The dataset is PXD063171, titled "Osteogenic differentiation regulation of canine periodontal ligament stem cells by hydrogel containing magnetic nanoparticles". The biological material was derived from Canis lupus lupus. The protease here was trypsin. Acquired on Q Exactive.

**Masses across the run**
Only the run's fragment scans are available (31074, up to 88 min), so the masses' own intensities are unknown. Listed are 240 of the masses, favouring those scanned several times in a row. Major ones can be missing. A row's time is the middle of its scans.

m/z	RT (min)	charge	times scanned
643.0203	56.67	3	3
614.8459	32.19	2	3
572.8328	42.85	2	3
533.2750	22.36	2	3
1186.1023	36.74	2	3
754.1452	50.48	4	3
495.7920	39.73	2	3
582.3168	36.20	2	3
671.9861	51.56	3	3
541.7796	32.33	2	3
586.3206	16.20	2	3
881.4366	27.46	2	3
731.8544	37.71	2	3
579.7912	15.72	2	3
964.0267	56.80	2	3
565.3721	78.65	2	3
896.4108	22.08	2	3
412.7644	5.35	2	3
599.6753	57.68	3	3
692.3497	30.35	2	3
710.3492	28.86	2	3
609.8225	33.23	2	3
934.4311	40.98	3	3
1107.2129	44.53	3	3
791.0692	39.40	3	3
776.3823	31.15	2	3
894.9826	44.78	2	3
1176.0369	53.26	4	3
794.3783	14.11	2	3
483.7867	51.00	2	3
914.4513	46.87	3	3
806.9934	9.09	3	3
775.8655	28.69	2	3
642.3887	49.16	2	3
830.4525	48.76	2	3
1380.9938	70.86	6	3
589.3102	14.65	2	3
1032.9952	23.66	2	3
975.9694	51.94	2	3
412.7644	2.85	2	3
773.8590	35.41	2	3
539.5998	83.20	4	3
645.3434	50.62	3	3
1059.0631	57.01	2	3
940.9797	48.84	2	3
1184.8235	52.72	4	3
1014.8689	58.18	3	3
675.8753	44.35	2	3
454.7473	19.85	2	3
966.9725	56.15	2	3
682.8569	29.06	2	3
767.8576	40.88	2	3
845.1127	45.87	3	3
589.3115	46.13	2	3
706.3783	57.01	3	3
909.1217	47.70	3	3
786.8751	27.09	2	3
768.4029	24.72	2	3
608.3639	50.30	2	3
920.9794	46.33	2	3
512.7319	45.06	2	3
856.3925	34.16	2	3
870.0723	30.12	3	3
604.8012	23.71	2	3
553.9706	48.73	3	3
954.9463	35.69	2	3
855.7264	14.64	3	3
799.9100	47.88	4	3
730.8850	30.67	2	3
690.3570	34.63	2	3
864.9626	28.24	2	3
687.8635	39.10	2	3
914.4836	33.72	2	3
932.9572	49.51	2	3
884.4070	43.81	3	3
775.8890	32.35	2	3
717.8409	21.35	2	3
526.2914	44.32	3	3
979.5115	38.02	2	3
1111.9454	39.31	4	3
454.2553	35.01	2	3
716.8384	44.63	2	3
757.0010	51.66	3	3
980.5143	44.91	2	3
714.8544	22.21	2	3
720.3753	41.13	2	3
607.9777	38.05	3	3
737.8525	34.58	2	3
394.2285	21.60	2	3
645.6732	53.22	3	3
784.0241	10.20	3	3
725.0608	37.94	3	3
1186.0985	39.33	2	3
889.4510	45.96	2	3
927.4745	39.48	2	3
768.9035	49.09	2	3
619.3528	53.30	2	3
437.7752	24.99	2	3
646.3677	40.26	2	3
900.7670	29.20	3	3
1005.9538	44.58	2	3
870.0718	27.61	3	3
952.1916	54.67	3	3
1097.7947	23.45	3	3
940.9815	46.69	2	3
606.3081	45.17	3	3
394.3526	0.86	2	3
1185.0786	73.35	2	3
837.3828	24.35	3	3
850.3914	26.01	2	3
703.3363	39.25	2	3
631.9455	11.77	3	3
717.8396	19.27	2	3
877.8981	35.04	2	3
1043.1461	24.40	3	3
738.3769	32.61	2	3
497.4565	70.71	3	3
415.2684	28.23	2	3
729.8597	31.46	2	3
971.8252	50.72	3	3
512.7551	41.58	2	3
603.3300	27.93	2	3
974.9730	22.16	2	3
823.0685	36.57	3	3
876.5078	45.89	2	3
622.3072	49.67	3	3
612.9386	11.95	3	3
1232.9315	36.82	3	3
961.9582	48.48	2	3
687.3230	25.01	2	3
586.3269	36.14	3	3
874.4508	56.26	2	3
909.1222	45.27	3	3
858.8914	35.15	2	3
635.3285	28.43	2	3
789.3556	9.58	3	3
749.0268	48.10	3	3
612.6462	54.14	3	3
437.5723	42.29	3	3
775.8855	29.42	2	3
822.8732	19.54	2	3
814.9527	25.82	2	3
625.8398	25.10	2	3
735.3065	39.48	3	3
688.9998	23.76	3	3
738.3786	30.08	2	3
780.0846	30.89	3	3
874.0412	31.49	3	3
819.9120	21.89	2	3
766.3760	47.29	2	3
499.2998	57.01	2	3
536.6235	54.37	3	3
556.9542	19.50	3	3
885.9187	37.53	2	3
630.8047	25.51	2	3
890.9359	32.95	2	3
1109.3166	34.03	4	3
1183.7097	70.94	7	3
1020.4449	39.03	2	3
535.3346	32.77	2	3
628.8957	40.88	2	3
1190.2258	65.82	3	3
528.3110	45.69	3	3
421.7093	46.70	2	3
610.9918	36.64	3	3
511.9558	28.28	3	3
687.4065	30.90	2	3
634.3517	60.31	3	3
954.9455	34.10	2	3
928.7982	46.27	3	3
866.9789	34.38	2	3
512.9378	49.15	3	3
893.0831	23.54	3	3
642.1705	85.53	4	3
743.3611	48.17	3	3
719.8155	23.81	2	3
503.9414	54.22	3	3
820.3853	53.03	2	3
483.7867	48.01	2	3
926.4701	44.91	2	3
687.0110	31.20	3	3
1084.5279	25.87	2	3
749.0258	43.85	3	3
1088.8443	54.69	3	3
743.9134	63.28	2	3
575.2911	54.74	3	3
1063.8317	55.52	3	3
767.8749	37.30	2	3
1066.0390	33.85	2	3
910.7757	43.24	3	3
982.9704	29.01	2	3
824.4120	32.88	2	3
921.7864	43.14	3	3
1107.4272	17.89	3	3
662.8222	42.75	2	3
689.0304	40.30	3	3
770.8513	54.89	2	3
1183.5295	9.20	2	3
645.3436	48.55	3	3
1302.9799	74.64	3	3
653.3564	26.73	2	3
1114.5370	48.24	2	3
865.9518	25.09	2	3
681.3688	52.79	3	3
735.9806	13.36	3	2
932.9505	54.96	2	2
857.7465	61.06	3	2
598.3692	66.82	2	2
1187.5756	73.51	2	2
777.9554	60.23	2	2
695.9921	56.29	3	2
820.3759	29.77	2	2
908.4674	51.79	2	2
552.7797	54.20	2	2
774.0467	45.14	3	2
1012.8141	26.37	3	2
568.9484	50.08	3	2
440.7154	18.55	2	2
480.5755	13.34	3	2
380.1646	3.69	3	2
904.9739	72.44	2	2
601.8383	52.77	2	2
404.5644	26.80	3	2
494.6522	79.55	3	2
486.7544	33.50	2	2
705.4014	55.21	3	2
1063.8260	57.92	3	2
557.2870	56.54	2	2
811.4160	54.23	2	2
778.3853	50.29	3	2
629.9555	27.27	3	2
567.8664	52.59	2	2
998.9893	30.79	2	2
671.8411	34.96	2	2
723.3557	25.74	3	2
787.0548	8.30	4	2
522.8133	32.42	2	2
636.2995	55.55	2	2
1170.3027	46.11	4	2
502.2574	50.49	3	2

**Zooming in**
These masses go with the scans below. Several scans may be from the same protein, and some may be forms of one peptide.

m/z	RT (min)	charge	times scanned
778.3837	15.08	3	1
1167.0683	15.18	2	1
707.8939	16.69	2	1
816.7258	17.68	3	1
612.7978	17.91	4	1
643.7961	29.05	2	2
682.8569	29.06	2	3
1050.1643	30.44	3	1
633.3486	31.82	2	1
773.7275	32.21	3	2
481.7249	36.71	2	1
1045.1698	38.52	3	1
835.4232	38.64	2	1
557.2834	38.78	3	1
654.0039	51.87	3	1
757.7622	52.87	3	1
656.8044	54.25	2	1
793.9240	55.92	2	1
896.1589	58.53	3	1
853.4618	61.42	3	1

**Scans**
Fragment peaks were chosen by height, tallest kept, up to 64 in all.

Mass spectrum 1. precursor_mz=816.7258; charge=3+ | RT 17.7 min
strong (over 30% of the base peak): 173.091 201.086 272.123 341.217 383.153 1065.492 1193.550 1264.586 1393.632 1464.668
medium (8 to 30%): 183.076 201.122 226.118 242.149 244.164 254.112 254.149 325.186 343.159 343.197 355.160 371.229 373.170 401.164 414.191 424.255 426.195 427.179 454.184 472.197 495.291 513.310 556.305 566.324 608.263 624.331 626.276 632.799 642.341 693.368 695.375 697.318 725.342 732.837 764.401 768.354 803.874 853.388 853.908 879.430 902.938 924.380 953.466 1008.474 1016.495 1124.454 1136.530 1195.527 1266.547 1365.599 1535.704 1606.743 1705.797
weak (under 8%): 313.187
Possible peptides:
1) EAAEAATVVAAAEAGAGEDAHSQPPK (99%)
Protein: Synaptic vesicle membrane protein VAT-1 homolog (VAT1, A0A8C0LX65)
Identified fragments:
* 341.217 = y3
* 201.086 = b2
* 1193.550 = y12
* 272.123 = b3
* 1264.586 = y13
* 1065.492 = y10
* 1464.668 = y15
* 1393.632 = y14
* 173.091 = a2
* 383.153 = b4-H2O
* 1606.743 = y17
* 1535.704 = y16
* 1136.530 = y11
* 343.159 = int. AAEA
* 254.112 = b3-H2O
* 764.401 = y7
* 803.874 = y17^2
* 226.118 = int. QP
* 401.164 = b4
* 244.164 = y2
* 768.354 = y16^2
* 626.276 = b7-H2O
* 879.430 = y8
* 183.076 = b2-H2O
* 556.305 = y5
* 632.799 = y13^2
* 472.197 = b5
* 1008.474 = y9
* 732.837 = y15^2
* 953.466 = y20^2
* 1705.797 = y18
* 201.122 = int. TV
* 725.342 = b8-H2O
* 242.149 = int. VAA
* 693.368 = y6
* 343.197 = int. AATV
* 902.938 = y19^2
* 697.318 = y14^2
* 373.170 = a4
* 371.229 = int. ATVV
* 313.187 = int. VAAA

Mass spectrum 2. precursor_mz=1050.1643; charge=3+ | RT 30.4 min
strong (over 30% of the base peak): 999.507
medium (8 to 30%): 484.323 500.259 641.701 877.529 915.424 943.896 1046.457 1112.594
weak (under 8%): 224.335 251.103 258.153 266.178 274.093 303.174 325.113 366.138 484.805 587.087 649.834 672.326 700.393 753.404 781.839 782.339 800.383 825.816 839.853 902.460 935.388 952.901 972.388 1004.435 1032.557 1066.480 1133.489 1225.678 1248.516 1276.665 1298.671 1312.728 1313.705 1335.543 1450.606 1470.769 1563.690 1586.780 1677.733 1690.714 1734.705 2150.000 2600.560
Possible peptides:
1) RTPSTEGADMSDSNLDGTSILPSDSEPLVR selected as M+1 (98%)
Protein: Sperm antigen with calponin homology and coiled-coil domains 1 (SPECC1, A0A8C0MFT3)
Identified fragments:
* 999.507 = y9
* 1112.594 = y10
* 484.323 = y4
* 915.424 = b9
* 500.259 = y9^2
* 1046.457 = b10
* 700.393 = y6
* 1225.678 = y11
* 782.339 = b15^2 iso1
* 1312.728 = y12
* 902.460 = y8
* 800.383 = b8
* 672.326 = b6
* 781.839 = b15^2
* 1066.480 = b21-NH3^2
* 952.901 = b19-H2O^2
* 1248.516 = b12
* 1734.705 = b17
* 1470.769 = y14
* 258.153 = b2
* 1335.543 = b13
* 1133.489 = b11

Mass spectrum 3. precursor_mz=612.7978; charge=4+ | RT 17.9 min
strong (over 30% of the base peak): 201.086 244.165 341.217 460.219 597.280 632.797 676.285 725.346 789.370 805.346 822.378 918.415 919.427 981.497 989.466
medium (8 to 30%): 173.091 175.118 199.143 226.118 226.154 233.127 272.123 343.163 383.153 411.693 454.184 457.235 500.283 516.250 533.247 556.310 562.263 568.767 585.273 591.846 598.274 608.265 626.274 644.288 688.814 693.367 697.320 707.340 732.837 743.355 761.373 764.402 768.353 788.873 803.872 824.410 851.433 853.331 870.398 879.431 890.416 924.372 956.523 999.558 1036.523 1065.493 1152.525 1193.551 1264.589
The same neutral mass as scan 1, at another charge and at about the same time. Shared peaks include scan 1's y10, y12, y13, y13^2, y14^2, y15^2, y16^2 and y17^2.
Possible peptides:
1) EAAEAATVVAAAEAGAGEDAHSQPPK (99%)
Protein: Synaptic vesicle membrane protein VAT-1 homolog (VAT1, A0A8C0LX65)
Identified fragments:
* 341.217 = y3
* 244.165 = y2
* 597.280 = y12^2
* 201.086 = b2
* 632.797 = y13^2
* 725.346 = b8-H2O
* 272.123 = b3
* 626.274 = b7-H2O
* 1065.493 = y10
* 1193.551 = y12
* 343.163 = int. AAEA
* 697.320 = y14^2
* 732.837 = y15^2
* 173.091 = a2
* 533.247 = y10^2
* 226.118 = int. QP
* 743.355 = b8
* 879.431 = y8
* 568.767 = y11^2
* 1264.589 = y13
* 556.310 = y5
* 803.872 = y17^2
* 824.410 = b9-H2O
* 383.153 = b4-H2O
* 644.288 = b7
* 768.353 = y16^2
* 764.402 = y7
* 226.154 = y2-H2O
* 693.367 = y6
* 199.143 = int. VV

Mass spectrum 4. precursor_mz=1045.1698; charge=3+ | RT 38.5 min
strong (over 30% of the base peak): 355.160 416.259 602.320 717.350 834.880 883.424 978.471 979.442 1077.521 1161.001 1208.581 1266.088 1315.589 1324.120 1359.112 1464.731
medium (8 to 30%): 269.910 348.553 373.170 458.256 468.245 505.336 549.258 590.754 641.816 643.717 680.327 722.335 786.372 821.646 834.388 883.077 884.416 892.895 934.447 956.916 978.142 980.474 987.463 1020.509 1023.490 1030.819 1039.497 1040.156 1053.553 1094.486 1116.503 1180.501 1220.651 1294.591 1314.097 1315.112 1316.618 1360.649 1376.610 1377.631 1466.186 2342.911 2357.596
Possible peptides: unidentified

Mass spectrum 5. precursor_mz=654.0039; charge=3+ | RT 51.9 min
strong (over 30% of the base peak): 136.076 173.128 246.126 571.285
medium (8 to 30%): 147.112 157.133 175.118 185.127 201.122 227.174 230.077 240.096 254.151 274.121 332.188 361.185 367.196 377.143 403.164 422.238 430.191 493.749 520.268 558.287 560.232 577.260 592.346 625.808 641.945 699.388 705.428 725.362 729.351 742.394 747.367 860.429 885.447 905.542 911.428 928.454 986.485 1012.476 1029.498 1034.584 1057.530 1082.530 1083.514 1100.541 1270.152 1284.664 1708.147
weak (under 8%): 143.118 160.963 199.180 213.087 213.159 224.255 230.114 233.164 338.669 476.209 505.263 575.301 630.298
Possible peptides:
1) TVDNFVALATGEK[Carbamyl]GFGYK (90%)
Protein: Peptidyl-prolyl cis-trans isomerase (PPIB, A0A8C0NPS7)
Identified fragments:
* 173.128 = a2
* 136.076 = immonium Y
* 571.285 = y5
* 147.112 = y1
* 230.077 = int. DN
* 201.122 = b2
* 377.143 = int. DNF
* 1029.498 = y9
* 928.454 = y8
* 157.133 = int. AL-CO
* 911.428 = y8-NH3
* 1082.530 = y10-H2O
* 367.196 = y3
* 1100.541 = y10
* 361.185 = int. NFV
* 729.351 = b7-H2O
* 742.394 = y6
* 1012.476 = y9-NH3
* 725.362 = y6-NH3
* 577.260 = b5
* 747.367 = b7
* 1083.514 = y10-NH3
* 185.127 = int. AL
* 430.191 = b4
* 1284.664 = y12
* 560.232 = b5-NH3
* 476.209 = int. VDNF
* 230.114 = int. ATG

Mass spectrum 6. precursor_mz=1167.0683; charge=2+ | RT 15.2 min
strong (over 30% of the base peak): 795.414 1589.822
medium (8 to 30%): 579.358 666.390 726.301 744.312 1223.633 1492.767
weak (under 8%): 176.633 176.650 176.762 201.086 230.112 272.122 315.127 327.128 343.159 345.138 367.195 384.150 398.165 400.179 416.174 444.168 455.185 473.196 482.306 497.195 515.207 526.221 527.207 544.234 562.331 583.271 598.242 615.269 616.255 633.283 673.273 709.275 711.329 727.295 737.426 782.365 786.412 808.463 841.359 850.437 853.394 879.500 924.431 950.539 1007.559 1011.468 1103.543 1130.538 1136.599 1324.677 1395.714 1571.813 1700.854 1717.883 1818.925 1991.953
Possible peptides:
1) AEAAGDTQPPATSEGAAAASPPPLR (99%)
Protein: Synaptic vesicle membrane protein VAT-1 homolog (VAT1, A0A8C0LX65)
Identified fragments:
* 1589.822 = y17
* 795.414 = y17^2
* 579.358 = y5
* 1492.767 = y16
* 744.312 = b8
* 726.301 = b8-H2O
* 666.390 = y6
* 1223.633 = y13
* 1324.677 = y14
* 272.122 = b3
* 1007.559 = y11
* 616.255 = b7
* 515.207 = b6
* 598.242 = b7-H2O
* 737.426 = y7
* 808.463 = y8
* 315.127 = int. AAGD
* 1571.813 = y17-H2O
* 879.500 = y9
* 343.159 = b4
* 201.086 = b2
* 482.306 = y4
* 1395.714 = y15
* 1717.883 = y18
* 786.412 = y17-H2O^2
* 1700.854 = y18-NH3
* 1136.599 = y12
* 1818.925 = y19
* 345.138 = int. DTQ
* 367.195 = int. PPAT
* 850.437 = y18-H2O^2
* 583.271 = int. PPATSE
* 400.179 = b5
* 230.112 = int. TQ
* 497.195 = b6-H2O
* 327.128 = int. DTQ-H2O
* 562.331 = y5-NH3
* 950.539 = y10
* 841.359 = b9

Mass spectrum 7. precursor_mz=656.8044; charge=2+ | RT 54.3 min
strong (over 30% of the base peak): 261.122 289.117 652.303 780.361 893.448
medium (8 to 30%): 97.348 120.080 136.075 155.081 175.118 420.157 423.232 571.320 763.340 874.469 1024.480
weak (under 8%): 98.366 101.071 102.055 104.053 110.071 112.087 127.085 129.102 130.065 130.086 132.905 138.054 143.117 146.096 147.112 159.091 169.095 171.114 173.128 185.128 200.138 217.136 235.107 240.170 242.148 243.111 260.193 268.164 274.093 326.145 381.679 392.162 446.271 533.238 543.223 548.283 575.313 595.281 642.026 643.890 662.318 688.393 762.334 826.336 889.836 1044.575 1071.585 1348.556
Possible peptides:
1) [Delta:H(2)C(2)]-DFMIQGGDFTR (80%)
Protein: Peptidyl-prolyl cis-trans isomerase (PPIB, A0A8C0NPS7), if the peptide is right
Identified fragments:
* 289.117 = b2
* 261.122 = a2
* 780.361 = y7
* 893.448 = y8
* 652.303 = y6
* 1024.480 = y9
* 763.340 = y7-NH3
* 120.080 = immonium F
* 420.157 = b3
* 423.232 = y3
* 175.118 = y1
* 242.148 = int. IQ
* 392.162 = a3
* 595.281 = y5
* 101.071 = immonium Q
* 104.053 = immonium M
* 381.679 = y7-H2O^2
* 533.238 = b4
* 112.087 = immonium R-NH3

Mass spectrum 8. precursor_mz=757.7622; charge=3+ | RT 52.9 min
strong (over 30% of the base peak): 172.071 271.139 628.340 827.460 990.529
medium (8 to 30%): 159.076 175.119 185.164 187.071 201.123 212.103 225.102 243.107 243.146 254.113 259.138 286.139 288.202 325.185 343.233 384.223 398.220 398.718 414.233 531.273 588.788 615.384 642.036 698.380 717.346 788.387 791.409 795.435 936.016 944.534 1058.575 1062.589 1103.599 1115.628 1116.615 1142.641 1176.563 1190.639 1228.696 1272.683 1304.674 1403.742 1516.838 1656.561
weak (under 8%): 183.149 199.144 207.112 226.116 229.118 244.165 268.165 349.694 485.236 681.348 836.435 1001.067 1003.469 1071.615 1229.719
Possible peptides: unidentified

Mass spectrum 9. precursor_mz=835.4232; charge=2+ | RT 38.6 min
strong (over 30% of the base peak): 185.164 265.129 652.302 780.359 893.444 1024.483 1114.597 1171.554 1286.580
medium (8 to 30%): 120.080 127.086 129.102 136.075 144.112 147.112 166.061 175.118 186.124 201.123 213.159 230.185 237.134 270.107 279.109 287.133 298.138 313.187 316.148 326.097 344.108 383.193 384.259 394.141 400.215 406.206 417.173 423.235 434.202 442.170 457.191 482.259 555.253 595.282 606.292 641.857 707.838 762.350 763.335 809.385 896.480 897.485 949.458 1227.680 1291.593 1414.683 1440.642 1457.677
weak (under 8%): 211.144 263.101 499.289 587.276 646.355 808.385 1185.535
Possible peptides:
1) VIK[Carbamyl]DFMIQGGDFTR (85%)
Protein: Peptidyl-prolyl cis-trans isomerase (PPIB, A0A8C0NPS7)
Identified fragments:
* 1286.580 = y11
* 780.359 = y7
* 893.444 = y8
* 1024.483 = y9
* 652.302 = y6
* 1171.554 = y10
* 185.164 = a2
* 213.159 = b2
* 1440.642 = y12-NH3
* 120.080 = immonium F
* 763.335 = y7-NH3
* 423.235 = y3
* 175.118 = y1
* 384.259 = b3
* 1457.677 = y12
* 762.350 = y7-H2O
* 434.202 = int. K[Carbamyl]DF
* 287.133 = int. K[Carbamyl]D
* 406.206 = y3-NH3
* 595.282 = y5
* 482.259 = b4-NH3
* 394.141 = int. DFM
* 400.215 = int. IK[Carbamyl]D
* 499.289 = b4
* 263.101 = int. DF
* 646.355 = b5

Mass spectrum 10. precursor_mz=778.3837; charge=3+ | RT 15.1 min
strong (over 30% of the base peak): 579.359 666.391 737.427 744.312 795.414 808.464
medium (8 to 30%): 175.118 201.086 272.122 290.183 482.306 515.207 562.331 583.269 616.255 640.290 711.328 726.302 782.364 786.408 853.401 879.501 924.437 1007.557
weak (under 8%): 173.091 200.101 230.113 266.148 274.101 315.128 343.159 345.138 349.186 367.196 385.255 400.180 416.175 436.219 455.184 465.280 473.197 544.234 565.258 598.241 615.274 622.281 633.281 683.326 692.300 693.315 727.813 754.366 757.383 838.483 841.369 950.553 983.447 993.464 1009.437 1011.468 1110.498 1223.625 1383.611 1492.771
Same neutral mass as scan 6, in a different charge state and at about the same time. Shared peaks include that scan's y6, y7, y8, y9, y11, y13, y16 and y17^2.
Possible peptides:
1) AEAAGDTQPPATSEGAAAASPPPLR (99%)
Protein: Synaptic vesicle membrane protein VAT-1 homolog (VAT1, A0A8C0LX65)
Identified fragments:
* 579.359 = y5
* 666.391 = y6
* 737.427 = y7
* 795.414 = y17^2
* 808.464 = y8
* 744.312 = b8
* 879.501 = y9
* 272.122 = b3
* 726.302 = b8-H2O
* 482.306 = y4
* 201.086 = b2
* 290.183 = y5^2
* 1007.557 = y11
* 786.408 = y17-H2O^2
* 616.255 = b7
* 583.269 = int. PPATSE
* 515.207 = b6
* 175.118 = y1
* 562.331 = y5-NH3
* 343.159 = b4
* 367.196 = int. PPAT
* 274.101 = int. GDT
* 1110.498 = b12
* 315.128 = int. AAGD
* 173.091 = a2
* 598.241 = b7-H2O
* 266.148 = int. PPA
* 345.138 = int. DTQ
* 385.255 = y3
* 1223.625 = y13
* 465.280 = y4-NH3
* 400.180 = b5
* 230.113 = int. TQ
* 1492.771 = y16
* 841.369 = b9
* 200.101 = int. AAG

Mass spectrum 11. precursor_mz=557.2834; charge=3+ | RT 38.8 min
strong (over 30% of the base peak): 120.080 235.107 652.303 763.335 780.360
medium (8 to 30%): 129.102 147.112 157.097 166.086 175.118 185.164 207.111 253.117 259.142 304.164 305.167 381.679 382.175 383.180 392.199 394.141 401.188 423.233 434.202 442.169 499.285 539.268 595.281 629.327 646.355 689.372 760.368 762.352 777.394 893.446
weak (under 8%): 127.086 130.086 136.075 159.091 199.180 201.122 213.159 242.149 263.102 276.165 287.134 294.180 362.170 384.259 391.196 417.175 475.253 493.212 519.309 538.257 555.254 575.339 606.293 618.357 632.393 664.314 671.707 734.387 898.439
Same neutral mass as scan 9, at another charge and at about the same time. Shared peaks include that scan's b4, b5, y1, y3, y5, y6, y7 and y8.
Possible peptides:
1) VIK[Carbamyl]DFMIQGGDFTR (80%)
2) [Carbamyl]-VIKDFMIQGGDFTR (5%)
Positional isomers that this scan does not fully resolve.
Protein: Peptidyl-prolyl cis-trans isomerase (PPIB, A0A8C0NPS7)
Identified fragments (first sequence):
* 120.080 = immonium F
* 652.303 = y6
* 780.360 = y7
* 235.107 = int. DF-CO
* 763.335 = y7-NH3
* 423.233 = y3
* 646.355 = b5
* 595.281 = y5
* 381.679 = y7-H2O^2
* 175.118 = y1
* 499.285 = b4
* 893.446 = y8
* 185.164 = a2
* 777.394 = b6
* 762.352 = y7-H2O
* 392.199 = int. FMI
* 760.368 = b6-NH3
* 259.142 = y2-NH3
* 434.202 = int. K[Carbamyl]DF
* 629.327 = b5-NH3
* 394.141 = int. DFM
* 382.175 = y7-NH3^2
* 276.165 = y2
* 618.357 = a5
* 263.102 = int. DF
* 287.134 = int. K[Carbamyl]D
* 384.259 = b3
* 213.159 = b2
* 242.149 = int. IQ
* 538.257 = y4

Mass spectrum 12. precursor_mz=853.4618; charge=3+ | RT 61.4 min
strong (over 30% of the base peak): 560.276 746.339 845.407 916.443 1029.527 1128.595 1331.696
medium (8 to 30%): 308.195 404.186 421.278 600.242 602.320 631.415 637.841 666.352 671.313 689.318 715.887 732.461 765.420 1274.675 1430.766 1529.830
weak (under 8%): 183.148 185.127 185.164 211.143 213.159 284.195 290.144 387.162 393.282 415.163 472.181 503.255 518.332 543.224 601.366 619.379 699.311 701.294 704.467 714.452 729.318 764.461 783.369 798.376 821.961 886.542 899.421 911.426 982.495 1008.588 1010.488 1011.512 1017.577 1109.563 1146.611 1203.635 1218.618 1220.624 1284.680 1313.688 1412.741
Possible peptides:
1) LPPLPLTPGMEGAGVVIAVGEGVNDR (85%)
2) PLPLPLTPGMEGAGVVIAVGEGVNDR (15%)
These differ by one swap of neighbours.
Protein: Synaptic vesicle membrane protein VAT-1 homolog (VAT1, A0A8C0LX65)
Identified fragments (first sequence):
* 746.339 = y7
* 916.443 = y9
* 845.407 = y8
* 1331.696 = b14
* 1029.527 = y10
* 1128.595 = y11
* 560.276 = y5
* 732.461 = b7
* 1430.766 = b15
* 421.278 = b4
* 689.318 = y6
* 1529.830 = b16
* 631.415 = b6
* 308.195 = b3
* 1274.675 = b13
* 671.313 = y6-H2O
* 404.186 = y3
* 211.143 = b2
* 1203.635 = b12
* 1146.611 = b11
* 714.452 = b7-H2O
* 1017.577 = b10
* 213.159 = int. VI
* 183.148 = a2
* 185.164 = int. VI-CO
* 503.255 = y4
* 1284.680 = y13
* 284.195 = int. VIA
* 619.379 = int. PPLPLT
* 393.282 = a4
* 518.332 = b5
* 185.127 = int. IA
* 729.318 = y7-NH3
* 472.181 = int. PGMEG
* 886.542 = b9
* 543.224 = int. PGMEGA
* 899.421 = y9-NH3
* 1412.741 = y15
* 1011.512 = y10-H2O
* 387.162 = y3-NH3
* 415.163 = int. PGME
* 704.467 = a7
* 290.144 = y2
* 1313.688 = b14-H2O

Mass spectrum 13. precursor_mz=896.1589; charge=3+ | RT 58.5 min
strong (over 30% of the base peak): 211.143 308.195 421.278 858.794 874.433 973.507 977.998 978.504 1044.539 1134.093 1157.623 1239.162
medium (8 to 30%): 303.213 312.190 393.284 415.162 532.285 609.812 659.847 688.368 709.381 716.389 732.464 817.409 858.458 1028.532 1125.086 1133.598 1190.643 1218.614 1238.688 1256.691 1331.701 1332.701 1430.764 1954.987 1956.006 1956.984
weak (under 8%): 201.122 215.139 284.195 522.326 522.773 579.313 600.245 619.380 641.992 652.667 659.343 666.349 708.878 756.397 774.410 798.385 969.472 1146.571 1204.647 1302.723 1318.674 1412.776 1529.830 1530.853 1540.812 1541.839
Compared with scan 12, this peptide measures about 128.09 Da heavier. Shared peaks include scan 12's b2, b3, b4, b7, b14, b15 and b16. Shifted by that mass: that scan's y3 to 532.285 (y4 here), y5 to 688.368 (y6 here), y6 to 817.409 (y7 here), y7 to 874.433 (y8 here), y8 to 973.507 (y9 here).
Possible peptides:
1) LPPLPLTPGMEGAGVVIAVGEGVNDRK (99%)
Protein: Synaptic vesicle membrane protein VAT-1 homolog (VAT1, A0A8C0LX65)
Identified fragments:
* 978.504 = y20^2 iso1
* 874.433 = y8
* 1044.539 = y10
* 308.195 = b3
* 211.143 = b2
* 977.998 = y20^2
* 421.278 = b4
* 1157.623 = y11
* 973.507 = y9
* 1133.598 = y23^2
* 1256.691 = y12
* 1956.006 = y20 iso1
* 1332.701 = b14 iso1
* 393.284 = a4
* 1028.532 = y21^2
* 1331.701 = b14
* 732.464 = b7
* 688.368 = y6
* 532.285 = y4
* 303.213 = y2
* 312.190 = int. PLT
* 1954.987 = y20
* 1125.086 = y23-NH3^2
* 817.409 = y7
* 1430.764 = b15
* 858.458 = y26^3
* 415.162 = int. PGME
* 1412.776 = y14
* 579.313 = y11^2
* 619.380 = int. PPLPLT
* 522.773 = y10^2
* 215.139 = int. LT
* 522.326 = int. PLPLT
* 284.195 = int. VIA
* 1529.830 = b16

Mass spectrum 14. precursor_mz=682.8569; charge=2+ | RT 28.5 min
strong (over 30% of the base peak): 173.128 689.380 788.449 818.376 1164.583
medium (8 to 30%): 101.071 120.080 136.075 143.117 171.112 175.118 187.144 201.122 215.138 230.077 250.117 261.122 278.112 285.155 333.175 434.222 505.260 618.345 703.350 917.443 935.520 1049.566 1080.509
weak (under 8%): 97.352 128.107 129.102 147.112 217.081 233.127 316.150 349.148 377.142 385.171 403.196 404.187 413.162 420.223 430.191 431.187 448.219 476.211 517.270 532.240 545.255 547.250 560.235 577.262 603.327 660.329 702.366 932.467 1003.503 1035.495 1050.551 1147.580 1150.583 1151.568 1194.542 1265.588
Relative to scan 5, this peptide measures about 595.29 Da lighter. The peaks in common include that scan's b2, b4, b5 and y1. Moved by the same mass: that scan's y10 to 505.260 (y5 here), y12 to 689.380 (y7 here).
Possible peptides:
1) TVDNFVALATGEK (99%)
Protein: Peptidyl-prolyl cis-trans isomerase (PPIB, A0A8C0NPS7)
Identified fragments:
* 173.128 = a2
* 1164.583 = y11
* 689.380 = y7
* 788.449 = y8
* 201.122 = b2
* 505.260 = y5
* 434.222 = y4
* 618.345 = y6
* 935.520 = y9
* 171.112 = int. VA
* 120.080 = immonium F
* 1049.566 = y10
* 333.175 = y3
* 230.077 = int. DN
* 143.117 = int. VA-CO
* 316.150 = b3
* 377.142 = int. DNF
* 129.102 = y1-H2O
* 577.262 = b5
* 147.112 = y1
* 413.162 = b4-NH3
* 560.235 = b5-NH3
* 476.211 = int. VDNF
* 430.191 = b4

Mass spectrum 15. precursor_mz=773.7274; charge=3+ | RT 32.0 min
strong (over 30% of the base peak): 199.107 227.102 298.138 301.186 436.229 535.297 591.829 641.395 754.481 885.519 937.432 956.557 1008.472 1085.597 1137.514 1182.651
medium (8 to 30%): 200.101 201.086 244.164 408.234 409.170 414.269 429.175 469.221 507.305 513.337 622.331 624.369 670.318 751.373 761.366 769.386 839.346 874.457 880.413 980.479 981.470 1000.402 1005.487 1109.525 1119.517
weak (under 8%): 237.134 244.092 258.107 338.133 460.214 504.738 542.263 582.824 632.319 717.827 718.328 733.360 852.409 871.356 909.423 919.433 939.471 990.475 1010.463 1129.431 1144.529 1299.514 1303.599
Possible peptides:
1) AQVHVSEEGAEPEAMLQVLGPK (90%)
Identified fragments:
* 1137.514 = b11
* 1182.651 = y11
* 956.557 = y9
* 591.829 = y11^2
* 1008.472 = b10
* 227.102 = int. EP
* 301.186 = y3
* 754.481 = y7
* 885.519 = y8
* 937.432 = b9
* 535.297 = b5
* 1085.597 = y10
* 298.138 = int. AEP
* 199.107 = int. EP-CO
* 436.229 = b4
* 641.395 = y6
* 880.413 = b8
* 244.164 = y2
* 414.269 = y4
* 513.337 = y5
* 751.373 = b7
* 622.331 = b6
* 469.221 = b9^2
* 507.305 = a5
* 980.479 = a10
* 670.318 = int. PEAMLQ
* 201.086 = int. AE
* 1109.525 = a11
* 200.101 = b2
* 624.369 = y6-NH3
* 408.234 = a4
* 733.360 = b7-H2O
* 542.263 = int. PEAML
* 582.824 = y11-H2O^2
* 718.328 = b14^2 iso1
* 237.134 = int. VH
* 717.827 = b14^2
* 258.107 = int. EGA
* 460.214 = b9-H2O^2
* 504.738 = b10^2

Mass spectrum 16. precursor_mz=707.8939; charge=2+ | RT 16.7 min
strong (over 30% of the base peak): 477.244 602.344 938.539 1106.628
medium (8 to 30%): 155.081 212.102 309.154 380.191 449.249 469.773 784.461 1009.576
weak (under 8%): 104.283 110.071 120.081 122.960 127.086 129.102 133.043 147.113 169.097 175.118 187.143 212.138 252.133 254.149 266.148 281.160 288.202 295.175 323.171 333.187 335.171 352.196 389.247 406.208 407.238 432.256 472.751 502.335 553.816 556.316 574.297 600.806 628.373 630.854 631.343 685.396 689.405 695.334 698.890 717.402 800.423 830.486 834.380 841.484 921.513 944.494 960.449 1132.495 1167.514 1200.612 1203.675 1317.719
Possible peptides:
1) PGGPPAPGPGQLTLR (99%)
Protein: Synaptic vesicle membrane protein VAT-1 homolog (VAT1, A0A8C0LX65)
Identified fragments:
* 938.539 = y9
* 602.344 = y12^2
* 1106.628 = y11
* 477.244 = b6
* 449.249 = a6
* 212.102 = b3
* 309.154 = b4
* 1009.576 = y10
* 469.773 = y9^2
* 155.081 = b2
* 784.461 = y7
* 175.118 = y1
* 841.484 = y8
* 266.148 = int. PPA
* 323.171 = int. GPPA
* 127.086 = a2
* 406.208 = b5
* 252.133 = int. GPP
* 630.854 = y13^2
* 1317.719 = y14
* 921.513 = y9-NH3
* 389.247 = y3
* 698.890 = precursor-H2O^2
* 502.335 = y4
* 553.816 = y11^2
* 288.202 = y2
* 1203.675 = y12
* 281.160 = a4
* 169.097 = int. PA
* 574.297 = b7

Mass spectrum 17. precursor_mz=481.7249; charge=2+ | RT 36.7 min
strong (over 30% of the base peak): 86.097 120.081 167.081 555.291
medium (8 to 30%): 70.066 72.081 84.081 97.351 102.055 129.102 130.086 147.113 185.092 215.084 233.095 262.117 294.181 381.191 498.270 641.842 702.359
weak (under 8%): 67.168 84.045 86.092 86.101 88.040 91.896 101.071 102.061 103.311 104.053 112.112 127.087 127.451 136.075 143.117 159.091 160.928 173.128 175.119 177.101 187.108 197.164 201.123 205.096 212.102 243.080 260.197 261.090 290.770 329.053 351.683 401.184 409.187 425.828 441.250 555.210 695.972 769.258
Possible peptides:
1) EMFGGFFK (99%)
Protein: Sorting nexin 5 (SNX5, A0A8C0PJ20)
Identified fragments:
* 120.081 = immonium F
* 555.291 = y5
* 702.359 = y6
* 233.095 = a2
* 294.181 = y2
* 147.113 = y1
* 129.102 = y1-H2O
* 102.055 = a1
* 262.117 = int. FGG
* 84.081 = immonium K-NH3
* 130.086 = y1-NH3
* 498.270 = y4
* 84.045 = immonium E-H2O
* 409.187 = int. FGGF
* 104.053 = immonium M
* 441.250 = y3
* 205.096 = int. FG
* 243.080 = b2-H2O
* 261.090 = b2
* 351.683 = y6^2
* 177.101 = int. FG-CO

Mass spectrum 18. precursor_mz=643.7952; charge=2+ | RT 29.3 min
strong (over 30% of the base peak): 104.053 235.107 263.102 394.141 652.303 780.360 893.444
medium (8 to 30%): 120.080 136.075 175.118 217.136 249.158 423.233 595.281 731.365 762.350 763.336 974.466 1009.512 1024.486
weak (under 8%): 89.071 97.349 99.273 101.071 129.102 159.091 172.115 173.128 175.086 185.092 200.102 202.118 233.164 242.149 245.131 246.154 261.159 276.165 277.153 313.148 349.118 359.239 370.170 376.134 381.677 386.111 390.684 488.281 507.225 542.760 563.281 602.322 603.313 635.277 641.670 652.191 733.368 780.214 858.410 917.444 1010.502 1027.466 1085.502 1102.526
Against scan 9, the neutral mass is about 383.26 Da lighter. Recurring here: scan 9's y1, y3, y5, y6, y7, y8 and y9. Shifted by that mass: that scan's b5 to 263.102 (b2 here).
Possible peptides:
1) DFMIQGGDFTR (99%)
Protein: Peptidyl-prolyl cis-trans isomerase (PPIB, A0A8C0NPS7)
Identified fragments:
* 263.102 = b2
* 780.360 = y7
* 652.303 = y6
* 235.107 = a2
* 893.444 = y8
* 394.141 = b3
* 104.053 = immonium M
* 763.336 = y7-NH3
* 120.080 = immonium F
* 1024.486 = y9
* 423.233 = y3
* 217.136 = int. MI-CO
* 175.118 = y1
* 762.350 = y7-H2O
* 595.281 = y5
* 381.677 = y7-H2O^2
* 101.071 = immonium Q
* 245.131 = int. MI
* 242.149 = int. IQ
* 276.165 = y2
* 635.277 = b5
* 507.225 = b4
* 390.684 = y7^2
* 376.134 = b3-H2O

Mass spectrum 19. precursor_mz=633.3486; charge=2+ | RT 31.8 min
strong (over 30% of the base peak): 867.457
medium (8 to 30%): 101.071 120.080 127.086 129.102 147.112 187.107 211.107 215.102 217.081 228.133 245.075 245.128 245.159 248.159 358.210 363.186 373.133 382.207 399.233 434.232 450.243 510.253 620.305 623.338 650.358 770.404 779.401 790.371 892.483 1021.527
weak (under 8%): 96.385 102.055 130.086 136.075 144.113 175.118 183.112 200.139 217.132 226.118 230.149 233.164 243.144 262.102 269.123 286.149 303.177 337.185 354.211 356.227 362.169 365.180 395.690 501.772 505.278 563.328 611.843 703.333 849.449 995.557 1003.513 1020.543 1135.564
Possible peptides: not identified

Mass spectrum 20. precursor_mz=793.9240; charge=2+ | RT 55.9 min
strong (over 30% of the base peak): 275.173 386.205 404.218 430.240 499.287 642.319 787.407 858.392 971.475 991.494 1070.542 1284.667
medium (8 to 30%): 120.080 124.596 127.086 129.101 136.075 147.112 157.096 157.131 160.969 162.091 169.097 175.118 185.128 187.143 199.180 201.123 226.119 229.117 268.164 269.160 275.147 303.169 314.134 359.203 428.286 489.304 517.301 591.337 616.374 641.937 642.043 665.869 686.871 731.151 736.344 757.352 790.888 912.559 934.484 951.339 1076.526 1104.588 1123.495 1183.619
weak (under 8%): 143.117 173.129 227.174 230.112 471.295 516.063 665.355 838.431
Possible peptides:
1) DLEQRDTVLLEQK (90%)
2) DLEQRDTLVLEQK (10%)
These differ by one swap of neighbours.
Protein: Microtubule associated protein 1A (A0A8C0T2N2)
Identified fragments (first sequence):
* 642.319 = b5
* 404.218 = y3
* 275.173 = y2
* 858.392 = b7
* 1070.542 = b9
* 499.287 = y4-H2O
* 386.205 = y3-H2O
* 517.301 = y4
* 1183.619 = b10
* 147.112 = y1
* 201.123 = a2
* 129.101 = y1-H2O
* 757.352 = b6
* 229.117 = b2

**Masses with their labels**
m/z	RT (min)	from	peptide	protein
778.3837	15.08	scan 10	AEAAGDTQPPATSEGAAAASPPPLR	VAT1
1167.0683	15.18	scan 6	AEAAGDTQPPATSEGAAAASPPPLR	VAT1
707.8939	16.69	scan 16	PGGPPAPGPGQLTLR	VAT1
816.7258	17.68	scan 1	EAAEAATVVAAAEAGAGEDAHSQPPK	VAT1
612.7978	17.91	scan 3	EAAEAATVVAAAEAGAGEDAHSQPPK	VAT1
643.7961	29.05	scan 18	DFMIQGGDFTR	PPIB
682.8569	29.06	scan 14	TVDNFVALATGEK	PPIB
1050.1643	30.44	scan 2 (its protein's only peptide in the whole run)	RTPSTEGADMSDSNLDGTSILPSDSEPLVR selected as M+1	SPECC1 (rests on one peptide)
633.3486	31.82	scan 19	unlabelled	-
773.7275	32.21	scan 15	AQVHVSEEGAEPEAMLQVLGPK	-
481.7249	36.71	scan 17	EMFGGFFK	SNX5
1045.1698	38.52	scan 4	unlabelled	-
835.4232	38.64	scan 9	VIK[Carbamyl]DFMIQGGDFTR	PPIB
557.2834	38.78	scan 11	VIK[Carbamyl]DFMIQGGDFTR (site uncertain)	PPIB
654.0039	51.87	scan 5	TVDNFVALATGEK[Carbamyl]GFGYK	PPIB
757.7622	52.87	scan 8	unlabelled	-
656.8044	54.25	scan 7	[Delta:H(2)C(2)]-DFMIQGGDFTR (uncertain)	PPIB, if the peptide is right
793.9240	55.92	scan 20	DLEQRDTVLLEQK	Microtubule associated protein 1A (A0A8C0T2N2)
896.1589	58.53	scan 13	LPPLPLTPGMEGAGVVIAVGEGVNDRK	VAT1
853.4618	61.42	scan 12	LPPLPLTPGMEGAGVVIAVGEGVNDR	VAT1

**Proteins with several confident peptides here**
- Scans 1, 3, 6, 10, 12, 13 and 16: 5 peptides of Synaptic vesicle membrane protein VAT-1 homolog (VAT1, A0A8C0LX65). These scans cover residues 6-56, 75-89 and 110-136 of its 400 residues.
- Scans 5, 9, 11, 14 and 18: 4 peptides of Peptidyl-prolyl cis-trans isomerase (PPIB, A0A8C0NPS7). These scans cover residues 72-89 and 96-109 of its 216 residues. Scan 7 may belong here too.